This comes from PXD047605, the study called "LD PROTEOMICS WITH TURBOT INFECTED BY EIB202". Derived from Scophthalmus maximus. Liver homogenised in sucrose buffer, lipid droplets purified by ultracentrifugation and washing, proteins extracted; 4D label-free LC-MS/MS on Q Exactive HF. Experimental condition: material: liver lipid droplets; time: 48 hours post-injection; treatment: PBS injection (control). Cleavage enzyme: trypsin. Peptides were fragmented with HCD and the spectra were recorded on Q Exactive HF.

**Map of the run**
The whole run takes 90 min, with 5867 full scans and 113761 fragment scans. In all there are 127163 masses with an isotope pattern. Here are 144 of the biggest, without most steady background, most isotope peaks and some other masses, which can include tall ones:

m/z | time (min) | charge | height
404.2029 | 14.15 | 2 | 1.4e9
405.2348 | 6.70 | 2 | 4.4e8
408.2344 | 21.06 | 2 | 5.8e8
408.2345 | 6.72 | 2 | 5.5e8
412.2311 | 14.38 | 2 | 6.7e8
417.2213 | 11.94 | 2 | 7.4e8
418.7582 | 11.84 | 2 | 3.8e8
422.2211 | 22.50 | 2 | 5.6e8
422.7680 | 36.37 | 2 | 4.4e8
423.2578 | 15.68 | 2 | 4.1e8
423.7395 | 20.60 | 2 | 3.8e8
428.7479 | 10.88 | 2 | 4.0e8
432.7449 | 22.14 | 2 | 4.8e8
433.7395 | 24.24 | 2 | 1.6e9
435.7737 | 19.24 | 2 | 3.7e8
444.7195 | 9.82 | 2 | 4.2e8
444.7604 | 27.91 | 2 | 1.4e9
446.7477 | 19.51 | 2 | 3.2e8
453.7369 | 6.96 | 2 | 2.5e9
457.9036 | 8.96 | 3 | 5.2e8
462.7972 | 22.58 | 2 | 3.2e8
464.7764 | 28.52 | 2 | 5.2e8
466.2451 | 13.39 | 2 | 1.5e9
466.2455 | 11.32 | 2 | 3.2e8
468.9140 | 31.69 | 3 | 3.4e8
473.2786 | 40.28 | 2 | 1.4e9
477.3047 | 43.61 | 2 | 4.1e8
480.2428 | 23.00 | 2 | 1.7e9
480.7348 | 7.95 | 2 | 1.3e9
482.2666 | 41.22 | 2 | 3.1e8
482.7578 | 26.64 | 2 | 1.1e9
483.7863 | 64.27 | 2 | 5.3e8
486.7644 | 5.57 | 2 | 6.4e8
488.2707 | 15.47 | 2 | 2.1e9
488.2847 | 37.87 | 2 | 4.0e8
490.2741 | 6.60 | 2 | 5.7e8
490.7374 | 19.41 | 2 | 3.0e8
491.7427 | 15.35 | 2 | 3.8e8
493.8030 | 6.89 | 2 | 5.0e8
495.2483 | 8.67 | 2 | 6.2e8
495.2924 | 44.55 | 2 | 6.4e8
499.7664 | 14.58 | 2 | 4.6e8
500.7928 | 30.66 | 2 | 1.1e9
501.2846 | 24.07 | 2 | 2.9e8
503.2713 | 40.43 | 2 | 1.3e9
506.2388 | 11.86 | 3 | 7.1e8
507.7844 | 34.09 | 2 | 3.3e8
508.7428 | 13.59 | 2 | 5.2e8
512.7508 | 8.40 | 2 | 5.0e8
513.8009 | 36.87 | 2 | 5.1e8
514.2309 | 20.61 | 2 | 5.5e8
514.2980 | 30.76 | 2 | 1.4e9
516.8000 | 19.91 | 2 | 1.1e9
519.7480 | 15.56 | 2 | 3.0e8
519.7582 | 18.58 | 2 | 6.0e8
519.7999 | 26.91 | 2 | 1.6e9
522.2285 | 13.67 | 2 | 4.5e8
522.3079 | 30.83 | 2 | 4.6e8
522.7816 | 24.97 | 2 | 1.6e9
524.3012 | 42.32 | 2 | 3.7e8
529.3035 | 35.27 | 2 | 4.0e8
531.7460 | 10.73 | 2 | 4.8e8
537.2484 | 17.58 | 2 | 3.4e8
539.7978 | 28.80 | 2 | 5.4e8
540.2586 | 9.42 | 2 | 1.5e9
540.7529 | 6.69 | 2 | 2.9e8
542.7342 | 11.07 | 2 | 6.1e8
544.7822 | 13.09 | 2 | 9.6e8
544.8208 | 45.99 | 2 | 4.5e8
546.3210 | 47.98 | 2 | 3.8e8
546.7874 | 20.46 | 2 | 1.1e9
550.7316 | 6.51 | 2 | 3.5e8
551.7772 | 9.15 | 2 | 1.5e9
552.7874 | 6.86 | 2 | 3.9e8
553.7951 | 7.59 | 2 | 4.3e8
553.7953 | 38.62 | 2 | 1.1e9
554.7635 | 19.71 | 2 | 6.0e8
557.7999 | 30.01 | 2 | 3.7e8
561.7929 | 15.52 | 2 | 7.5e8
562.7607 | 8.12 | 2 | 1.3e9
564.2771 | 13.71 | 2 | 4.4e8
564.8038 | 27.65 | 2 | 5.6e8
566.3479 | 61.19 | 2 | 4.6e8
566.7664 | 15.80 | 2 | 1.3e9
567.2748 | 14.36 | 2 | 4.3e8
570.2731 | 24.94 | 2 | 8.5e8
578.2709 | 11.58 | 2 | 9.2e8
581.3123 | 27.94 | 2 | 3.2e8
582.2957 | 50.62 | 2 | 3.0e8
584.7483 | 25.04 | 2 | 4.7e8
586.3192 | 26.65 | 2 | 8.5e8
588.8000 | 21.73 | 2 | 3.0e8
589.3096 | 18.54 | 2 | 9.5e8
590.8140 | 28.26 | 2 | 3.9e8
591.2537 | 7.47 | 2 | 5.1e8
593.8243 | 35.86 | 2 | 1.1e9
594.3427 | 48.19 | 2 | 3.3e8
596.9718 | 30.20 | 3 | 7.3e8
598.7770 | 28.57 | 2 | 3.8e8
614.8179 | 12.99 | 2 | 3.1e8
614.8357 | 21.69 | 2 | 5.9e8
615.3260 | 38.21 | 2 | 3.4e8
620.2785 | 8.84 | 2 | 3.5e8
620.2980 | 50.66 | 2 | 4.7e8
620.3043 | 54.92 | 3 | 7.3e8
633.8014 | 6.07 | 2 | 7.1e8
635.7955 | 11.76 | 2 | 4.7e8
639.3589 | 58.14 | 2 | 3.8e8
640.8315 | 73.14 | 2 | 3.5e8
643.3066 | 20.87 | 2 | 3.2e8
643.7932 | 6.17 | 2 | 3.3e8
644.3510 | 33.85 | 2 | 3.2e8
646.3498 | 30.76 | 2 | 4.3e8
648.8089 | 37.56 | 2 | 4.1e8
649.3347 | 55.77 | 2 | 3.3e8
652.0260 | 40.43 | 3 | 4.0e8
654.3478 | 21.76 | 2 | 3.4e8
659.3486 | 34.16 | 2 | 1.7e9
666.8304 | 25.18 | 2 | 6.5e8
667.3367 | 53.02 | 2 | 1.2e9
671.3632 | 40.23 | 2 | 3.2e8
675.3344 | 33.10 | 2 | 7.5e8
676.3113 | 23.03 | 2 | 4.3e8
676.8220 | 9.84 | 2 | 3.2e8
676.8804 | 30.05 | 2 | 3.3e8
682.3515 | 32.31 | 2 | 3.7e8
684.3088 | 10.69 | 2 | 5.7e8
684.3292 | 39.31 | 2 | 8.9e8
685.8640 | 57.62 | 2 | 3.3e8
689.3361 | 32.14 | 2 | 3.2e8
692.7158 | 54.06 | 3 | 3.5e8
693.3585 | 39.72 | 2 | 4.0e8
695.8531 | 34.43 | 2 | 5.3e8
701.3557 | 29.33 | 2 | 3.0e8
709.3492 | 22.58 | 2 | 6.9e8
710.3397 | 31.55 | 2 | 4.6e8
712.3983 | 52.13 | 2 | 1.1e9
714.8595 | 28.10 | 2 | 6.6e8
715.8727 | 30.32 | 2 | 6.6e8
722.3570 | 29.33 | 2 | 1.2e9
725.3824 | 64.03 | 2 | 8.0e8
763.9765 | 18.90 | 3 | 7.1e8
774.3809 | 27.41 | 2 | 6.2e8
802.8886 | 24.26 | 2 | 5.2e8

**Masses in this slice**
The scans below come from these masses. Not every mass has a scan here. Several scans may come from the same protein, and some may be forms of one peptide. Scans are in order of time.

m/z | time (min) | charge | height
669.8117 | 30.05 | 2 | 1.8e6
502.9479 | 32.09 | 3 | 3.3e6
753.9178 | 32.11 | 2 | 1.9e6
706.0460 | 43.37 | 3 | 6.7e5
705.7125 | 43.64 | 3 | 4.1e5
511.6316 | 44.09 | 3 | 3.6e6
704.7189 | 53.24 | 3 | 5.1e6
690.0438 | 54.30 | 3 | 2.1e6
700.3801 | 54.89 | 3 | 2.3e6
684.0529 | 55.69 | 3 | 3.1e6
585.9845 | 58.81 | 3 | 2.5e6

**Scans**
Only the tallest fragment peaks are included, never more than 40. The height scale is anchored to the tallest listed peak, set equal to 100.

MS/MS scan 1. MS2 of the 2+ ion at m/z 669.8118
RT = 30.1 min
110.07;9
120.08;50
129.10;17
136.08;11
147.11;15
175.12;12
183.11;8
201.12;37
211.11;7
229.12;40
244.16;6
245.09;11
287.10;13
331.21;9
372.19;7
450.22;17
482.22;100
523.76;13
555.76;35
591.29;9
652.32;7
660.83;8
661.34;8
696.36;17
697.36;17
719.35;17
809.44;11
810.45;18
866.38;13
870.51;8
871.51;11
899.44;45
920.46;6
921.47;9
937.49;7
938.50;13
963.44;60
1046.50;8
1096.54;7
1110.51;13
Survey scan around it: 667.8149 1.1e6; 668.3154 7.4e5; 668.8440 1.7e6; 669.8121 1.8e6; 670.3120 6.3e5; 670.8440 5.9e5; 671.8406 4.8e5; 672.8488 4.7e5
Interpretation: EVFPM(+15.99)QMEGVR
Confidence: almost certain
Protein: RNA helicase (F2P81_023258, A0A6A4RPG7)
Interpreted peaks: 175.12 y1, 331.21 y3, 591.29 y5, 719.35 y6, 866.38 y7, 963.44 y8, 482.22 y8 2+, 1110.51 y9, 555.76 y9 2+, 229.12 b2, 899.44 y8-CH4SO, 450.22 y8-CH4SO 2+, 1046.50 y9-CH4SO, 523.76 y9-CH4SO 2+, 211.11 b2-H2O, 201.12 a2, 245.09 internal-PM(+15.99), 120.08 F immonium

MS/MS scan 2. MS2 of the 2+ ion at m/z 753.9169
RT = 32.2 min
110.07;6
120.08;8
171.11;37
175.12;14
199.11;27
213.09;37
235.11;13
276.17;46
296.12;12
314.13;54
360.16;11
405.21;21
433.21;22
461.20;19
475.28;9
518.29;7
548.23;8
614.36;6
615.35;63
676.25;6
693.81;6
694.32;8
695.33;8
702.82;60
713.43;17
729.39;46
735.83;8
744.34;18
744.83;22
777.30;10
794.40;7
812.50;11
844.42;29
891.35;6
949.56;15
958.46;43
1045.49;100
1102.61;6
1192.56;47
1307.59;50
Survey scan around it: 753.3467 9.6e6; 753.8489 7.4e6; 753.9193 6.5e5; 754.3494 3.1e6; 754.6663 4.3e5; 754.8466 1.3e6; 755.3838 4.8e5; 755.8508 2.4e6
Interpretation: LDETVHVVIATPGR
Confidence: highly likely
Protein: RNA helicase (F2P81_023258, A0A6A4RPG7)
Interpreted peaks: 175.12 y1, 614.36 y6, 713.43 y7, 812.50 y8, 949.56 y9, 475.28 y9 2+, 695.33 b6, 794.40 b7, 110.07 H immonium
Probably co-isolated: TPDFSNDNPLETR [z=2] - 199.11 b2, 276.17 y2, 314.13 b3, 405.21 y3, 461.20 b4, 518.29 y4, 548.23 b5, 615.35 y5, 729.39 y6, 777.30 b7, 844.42 y7, 891.35 b8, 958.46 y8, 1045.49 y9, 1192.56 y10, 1307.59 y11

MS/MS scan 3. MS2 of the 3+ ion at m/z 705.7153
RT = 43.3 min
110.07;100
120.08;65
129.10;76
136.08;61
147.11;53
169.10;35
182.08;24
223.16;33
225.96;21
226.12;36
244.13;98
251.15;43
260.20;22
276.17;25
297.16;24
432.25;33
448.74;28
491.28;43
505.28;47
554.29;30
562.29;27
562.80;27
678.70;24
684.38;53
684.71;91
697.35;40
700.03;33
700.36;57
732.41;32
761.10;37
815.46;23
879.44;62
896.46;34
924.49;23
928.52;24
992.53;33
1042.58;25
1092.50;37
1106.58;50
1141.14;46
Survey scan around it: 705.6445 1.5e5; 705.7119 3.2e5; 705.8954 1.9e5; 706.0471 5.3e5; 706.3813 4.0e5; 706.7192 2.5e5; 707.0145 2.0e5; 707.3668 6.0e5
Interpretation: HLQKPYEINLM(+15.99)EELTLK
Confidence: highly likely
Protein: RNA helicase (F2P81_023258, A0A6A4RPG7)
Interpreted peaks: 147.11 y1, 260.20 y2, 732.41 y6, 879.44 y7, 992.53 y8, 1106.58 y9, 251.15 b2, 896.46 b7, 448.74 b7 2+, 505.28 b8 2+, 562.29 b9 2+, 129.10 y1-H2O, 1042.58 y9-CH4SO, 924.49 y15-NH3 2+, 223.16 a2, 684.38 prec-CH4SO 3+, 700.03 prec-NH3 3+, 110.07 H immonium, 136.08 Y immonium, 562.80 b9 2+ 13C, 684.71 prec-CH4SO 3+ 13C, 700.36 prec-NH3 3+ 13C

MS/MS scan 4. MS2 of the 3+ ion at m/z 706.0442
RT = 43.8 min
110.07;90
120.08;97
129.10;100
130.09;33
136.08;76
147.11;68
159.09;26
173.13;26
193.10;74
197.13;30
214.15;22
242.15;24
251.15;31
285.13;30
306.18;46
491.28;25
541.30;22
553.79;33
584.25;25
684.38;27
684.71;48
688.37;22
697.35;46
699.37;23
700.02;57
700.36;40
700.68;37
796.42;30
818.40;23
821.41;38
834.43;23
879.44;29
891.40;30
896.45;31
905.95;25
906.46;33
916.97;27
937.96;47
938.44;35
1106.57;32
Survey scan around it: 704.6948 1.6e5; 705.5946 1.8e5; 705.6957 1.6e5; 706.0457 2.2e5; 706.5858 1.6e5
Interpretation: HLQKPYEINLM(+15.99)EELTLK isolated at M+1
Confidence: more likely than not
Protein: RNA helicase (F2P81_023258, A0A6A4RPG7), if the peptide is right
Interpreted peaks: 147.11 y1, 879.44 y7, 1106.57 y9, 553.79 y9 2+, 251.15 b2, 896.45 b7, 821.41 b13 2+, 129.10 y1-H2O, 130.09 y1-NH3, 684.38 prec-CH4SO 3+, 110.07 H immonium, 136.08 Y immonium, 684.71 prec-CH4SO 3+ 13C

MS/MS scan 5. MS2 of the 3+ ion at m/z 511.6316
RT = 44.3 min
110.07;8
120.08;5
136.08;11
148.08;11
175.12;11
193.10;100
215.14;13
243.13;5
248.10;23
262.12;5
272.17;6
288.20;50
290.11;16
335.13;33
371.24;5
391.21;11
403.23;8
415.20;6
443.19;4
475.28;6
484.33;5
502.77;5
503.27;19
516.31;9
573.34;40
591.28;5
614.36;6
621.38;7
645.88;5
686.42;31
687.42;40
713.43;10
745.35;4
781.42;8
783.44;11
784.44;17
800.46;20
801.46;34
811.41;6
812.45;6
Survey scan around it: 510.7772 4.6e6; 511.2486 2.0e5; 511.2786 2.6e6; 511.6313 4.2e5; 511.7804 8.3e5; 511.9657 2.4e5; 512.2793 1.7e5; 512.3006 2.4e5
Interpretation: LEEIVHVVIATPGR
Confidence: highly likely
Protein: a variant or close relative of RNA helicase (F2P81_023258, A0A6A4RPG7)
Interpreted peaks: 175.12 y1, 614.36 y6, 713.43 y7, 475.28 y9 2+, 645.88 y12 2+, 243.13 b2, 215.14 a2, 110.07 H immonium

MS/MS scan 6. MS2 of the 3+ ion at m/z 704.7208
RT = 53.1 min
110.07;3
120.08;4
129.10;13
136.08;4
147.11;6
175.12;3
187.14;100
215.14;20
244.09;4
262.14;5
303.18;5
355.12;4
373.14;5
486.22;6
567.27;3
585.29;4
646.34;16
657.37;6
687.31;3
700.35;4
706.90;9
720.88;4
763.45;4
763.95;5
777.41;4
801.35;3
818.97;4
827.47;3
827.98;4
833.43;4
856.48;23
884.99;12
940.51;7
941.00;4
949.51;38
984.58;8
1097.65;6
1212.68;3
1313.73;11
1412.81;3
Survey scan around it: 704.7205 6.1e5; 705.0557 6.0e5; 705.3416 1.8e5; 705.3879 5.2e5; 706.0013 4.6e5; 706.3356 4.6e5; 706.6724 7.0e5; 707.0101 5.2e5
Interpretation: TIEDQLVTDIKPIPSSIDK
Confidence: almost certain
Protein: a variant or close relative of RNA helicase (F2P81_023258, A0A6A4RPG7)
Interpreted peaks: 147.11 y1, 262.14 y2, 646.34 y6, 856.48 y8, 984.58 y9, 1097.65 y10, 1212.68 y11, 1313.73 y12, 657.37 y12 2+, 1412.81 y13, 706.90 y13 2+, 763.45 y14 2+, 827.47 y15 2+, 884.99 y16 2+, 949.51 y17 2+, 215.14 b2, 700.35 b6, 129.10 y1-H2O, 818.97 y15-NH3 2+, 940.51 y17-H2O 2+, 941.00 y17-NH3 2+, 187.14 a2, 244.09 internal-DQ, 355.12 internal-EDQ-H2O, 373.14 internal-EDQ, 486.22 internal-IEDQ, 763.95 y14 2+ 13C, 827.98 y15 2+ 13C

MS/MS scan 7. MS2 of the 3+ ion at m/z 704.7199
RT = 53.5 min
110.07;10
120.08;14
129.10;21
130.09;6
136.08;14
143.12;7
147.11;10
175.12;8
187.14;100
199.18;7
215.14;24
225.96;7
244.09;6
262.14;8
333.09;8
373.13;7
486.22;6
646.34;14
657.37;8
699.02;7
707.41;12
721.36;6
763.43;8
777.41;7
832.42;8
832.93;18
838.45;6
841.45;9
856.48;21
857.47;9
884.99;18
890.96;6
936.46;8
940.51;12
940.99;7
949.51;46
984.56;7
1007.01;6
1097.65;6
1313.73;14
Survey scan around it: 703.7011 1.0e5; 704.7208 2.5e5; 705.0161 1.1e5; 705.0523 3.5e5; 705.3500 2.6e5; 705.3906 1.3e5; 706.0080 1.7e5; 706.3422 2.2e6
The same precursor as scan 6 and at about the same time. Shared peaks include scan 6's y8, y9, y10, y12, y12 2+, y14 2+, y16 2+ and y17 2+.
Interpretation: TIEDQLVTDIKPIPSSIDK
Confidence: almost certain
Protein: a variant or close relative of RNA helicase (F2P81_023258, A0A6A4RPG7)
Interpreted peaks: 147.11 y1, 262.14 y2, 646.34 y6, 856.48 y8, 984.56 y9, 1097.65 y10, 1313.73 y12, 657.37 y12 2+, 763.43 y14 2+, 884.99 y16 2+, 949.51 y17 2+, 215.14 b2, 129.10 y1-H2O, 130.09 y1-NH3, 940.51 y17-H2O 2+, 940.99 y17-NH3 2+, 187.14 a2, 244.09 internal-DQ, 373.13 internal-EDQ, 486.22 internal-IEDQ

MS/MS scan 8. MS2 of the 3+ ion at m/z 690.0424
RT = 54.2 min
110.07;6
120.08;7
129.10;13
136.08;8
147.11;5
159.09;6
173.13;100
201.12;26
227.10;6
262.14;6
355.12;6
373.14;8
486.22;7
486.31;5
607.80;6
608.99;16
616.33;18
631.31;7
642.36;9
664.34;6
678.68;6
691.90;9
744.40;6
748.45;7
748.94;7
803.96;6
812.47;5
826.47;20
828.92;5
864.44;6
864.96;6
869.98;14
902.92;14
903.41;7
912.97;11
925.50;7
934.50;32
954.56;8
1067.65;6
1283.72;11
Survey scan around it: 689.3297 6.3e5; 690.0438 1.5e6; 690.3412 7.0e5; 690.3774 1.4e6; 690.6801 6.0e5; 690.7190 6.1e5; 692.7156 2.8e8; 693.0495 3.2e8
Interpretation: SIEDQLVTDIKPIPGSIDK
Confidence: almost certain
Protein: RNA helicase (F2P81_023258, A0A6A4RPG7)
Interpreted peaks: 147.11 y1, 262.14 y2, 616.33 y6, 826.47 y8, 954.56 y9, 1067.65 y10, 1283.72 y12, 642.36 y12 2+, 691.90 y13 2+, 812.47 y15 2+, 869.98 y16 2+, 934.50 y17 2+, 201.12 b2, 129.10 y1-H2O, 803.96 y15-NH3 2+, 925.50 y17-H2O 2+, 173.13 a2, 355.12 internal-EDQ-H2O, 373.14 internal-EDQ, 486.22 internal-IEDQ

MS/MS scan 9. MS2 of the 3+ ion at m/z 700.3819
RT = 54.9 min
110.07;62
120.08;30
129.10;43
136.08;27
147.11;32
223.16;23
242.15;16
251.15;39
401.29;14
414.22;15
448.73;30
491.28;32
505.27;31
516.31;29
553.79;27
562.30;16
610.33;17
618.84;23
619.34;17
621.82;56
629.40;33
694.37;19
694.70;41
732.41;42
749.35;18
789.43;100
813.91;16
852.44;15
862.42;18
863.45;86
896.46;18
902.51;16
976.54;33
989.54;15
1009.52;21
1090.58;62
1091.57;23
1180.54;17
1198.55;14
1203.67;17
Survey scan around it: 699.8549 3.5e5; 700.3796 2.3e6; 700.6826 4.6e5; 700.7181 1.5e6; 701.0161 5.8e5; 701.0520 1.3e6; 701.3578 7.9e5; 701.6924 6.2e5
Compared with scan 3, the neutral mass is about 16.00 Da lighter. The peaks in common include that scan's b2, b7, b7 2+, b8 2+, b9 2+, y1 and y6. Shifted by that mass: scan 3's y7 to 863.45, y8 to 976.54, y9 to 1090.58.
Interpretation: HLQKPYEINLMEELTLK
Confidence: highly likely
Protein: RNA helicase (F2P81_023258, A0A6A4RPG7)
Interpreted peaks: 147.11 y1, 732.41 y6, 863.45 y7, 976.54 y8, 1090.58 y9, 1203.67 y10, 251.15 b2, 896.46 b7, 448.73 b7 2+, 505.27 b8 2+, 562.30 b9 2+, 618.84 b10 2+, 129.10 y1-H2O, 553.79 b9-NH3 2+, 610.33 b10-NH3 2+, 223.16 a2, 694.70 prec-NH3 3+, 242.15 internal-LQ, 110.07 H immonium, 136.08 Y immonium

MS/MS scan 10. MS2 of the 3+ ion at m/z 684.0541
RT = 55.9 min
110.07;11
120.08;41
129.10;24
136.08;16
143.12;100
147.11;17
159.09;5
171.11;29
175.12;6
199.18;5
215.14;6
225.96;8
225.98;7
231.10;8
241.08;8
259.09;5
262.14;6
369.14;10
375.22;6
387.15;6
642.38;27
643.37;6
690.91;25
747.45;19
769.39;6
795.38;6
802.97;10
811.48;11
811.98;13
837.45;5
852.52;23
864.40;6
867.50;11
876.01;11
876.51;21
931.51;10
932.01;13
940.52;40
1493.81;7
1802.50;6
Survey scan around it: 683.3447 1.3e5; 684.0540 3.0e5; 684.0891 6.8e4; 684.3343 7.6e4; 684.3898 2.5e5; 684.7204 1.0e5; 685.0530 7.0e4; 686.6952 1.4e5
Interpretation: GIEEQLGTEIKPIPGIIDK
Confidence: almost certain
Protein: a variant or close relative of RNA helicase (F2P81_023258, A0A6A4RPG7)
Interpreted peaks: 147.11 y1, 262.14 y2, 375.22 y3, 642.38 y6, 852.52 y8, 690.91 y13 2+, 747.45 y14 2+, 811.48 y15 2+, 876.01 y16 2+, 940.52 y17 2+, 171.11 b2, 129.10 y1-H2O, 802.97 y15-NH3 2+, 867.50 y16-NH3 2+, 931.51 y17-H2O 2+, 932.01 y17-NH3 2+, 143.12 a2, 231.10 internal-TE, 241.08 internal-EE-H2O, 259.09 internal-EE, 369.14 internal-EEQ-H2O, 387.15 internal-EEQ, 811.98 y15 2+ 13C, 876.51 y16 2+ 13C

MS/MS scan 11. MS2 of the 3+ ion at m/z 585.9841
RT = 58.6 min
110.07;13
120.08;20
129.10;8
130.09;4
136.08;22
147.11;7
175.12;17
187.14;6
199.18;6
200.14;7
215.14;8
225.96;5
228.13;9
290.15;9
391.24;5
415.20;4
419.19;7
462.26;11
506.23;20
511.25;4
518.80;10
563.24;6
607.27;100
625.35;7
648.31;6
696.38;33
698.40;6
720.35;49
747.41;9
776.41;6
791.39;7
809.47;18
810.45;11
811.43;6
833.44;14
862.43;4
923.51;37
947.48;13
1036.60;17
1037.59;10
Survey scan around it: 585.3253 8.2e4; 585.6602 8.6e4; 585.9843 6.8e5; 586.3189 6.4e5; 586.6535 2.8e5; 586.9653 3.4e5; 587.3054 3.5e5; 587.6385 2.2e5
Interpretation: FGHLGLAINLITSEDR
Confidence: almost certain
Protein: RNA helicase (F2P81_023258, A0A6A4RPG7)
Interpreted peaks: 175.12 y1, 290.15 y2, 419.19 y3, 506.23 y4, 607.27 y5, 720.35 y6, 833.44 y7, 947.48 y8, 625.35 b6, 696.38 b7, 809.47 b8, 923.51 b9, 462.26 b9 2+, 1036.60 b10, 518.80 b10 2+, 187.14 internal-IT-CO, 200.14 internal-IN-CO, 215.14 internal-IT, 228.13 internal-IN, 110.07 H immonium, 120.08 F immonium

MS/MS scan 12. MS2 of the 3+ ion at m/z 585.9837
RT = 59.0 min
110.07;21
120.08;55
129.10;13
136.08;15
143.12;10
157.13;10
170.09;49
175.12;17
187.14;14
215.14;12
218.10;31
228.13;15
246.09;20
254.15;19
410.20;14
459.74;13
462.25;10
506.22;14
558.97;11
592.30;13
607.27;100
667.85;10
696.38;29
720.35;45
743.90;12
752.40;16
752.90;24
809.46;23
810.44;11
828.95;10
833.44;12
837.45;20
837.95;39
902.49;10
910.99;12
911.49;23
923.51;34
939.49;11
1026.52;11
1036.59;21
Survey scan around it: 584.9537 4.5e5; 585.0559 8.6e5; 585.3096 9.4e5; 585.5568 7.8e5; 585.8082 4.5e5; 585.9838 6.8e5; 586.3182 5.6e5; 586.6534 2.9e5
Same precursor as scan 11 and at about the same time. Shared peaks include that scan's b8, b9, b10, y1, y4, y5, y6 and y7.
Interpretation: FGHLGLAINLITSEDR
Confidence: highly likely
Protein: RNA helicase (F2P81_023258, A0A6A4RPG7)
Interpreted peaks: 175.12 y1, 506.22 y4, 607.27 y5, 720.35 y6, 833.44 y7, 696.38 b7, 809.46 b8, 923.51 b9, 1036.59 b10, 187.14 internal-IT-CO, 215.14 internal-IT, 228.13 internal-IN, 110.07 H immonium, 120.08 F immonium

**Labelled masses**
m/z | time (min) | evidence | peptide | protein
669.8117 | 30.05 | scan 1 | EVFPM(+15.99)QMEGVR | RNA helicase (A0A6A4RPG7)
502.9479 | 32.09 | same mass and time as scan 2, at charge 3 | LDETVHVVIATPGR | RNA helicase (A0A6A4RPG7)
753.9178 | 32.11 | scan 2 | LDETVHVVIATPGR | RNA helicase (A0A6A4RPG7)
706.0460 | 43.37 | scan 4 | HLQKPYEINLM(+15.99)EELTLK isolated at M+1 (uncertain) | RNA helicase (A0A6A4RPG7), if the peptide is right
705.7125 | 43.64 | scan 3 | HLQKPYEINLM(+15.99)EELTLK | RNA helicase (A0A6A4RPG7)
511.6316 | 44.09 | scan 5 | LEEIVHVVIATPGR | a variant or close relative of RNA helicase (A0A6A4RPG7)
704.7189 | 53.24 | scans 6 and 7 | TIEDQLVTDIKPIPSSIDK | a variant or close relative of RNA helicase (A0A6A4RPG7)
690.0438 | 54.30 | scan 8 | SIEDQLVTDIKPIPGSIDK | RNA helicase (A0A6A4RPG7)
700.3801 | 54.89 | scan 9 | HLQKPYEINLMEELTLK | RNA helicase (A0A6A4RPG7)
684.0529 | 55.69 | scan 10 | GIEEQLGTEIKPIPGIIDK | a variant or close relative of RNA helicase (A0A6A4RPG7)
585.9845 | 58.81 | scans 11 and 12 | FGHLGLAINLITSEDR | RNA helicase (A0A6A4RPG7)

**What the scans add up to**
- Scans 1, 2, 3, 5, 6, 7, 8, 9, 10, 11 and 12: 8 peptides of RNA helicase (F2P81_023258, A0A6A4RPG7) or of its close relatives. Scan 4 may belong here too.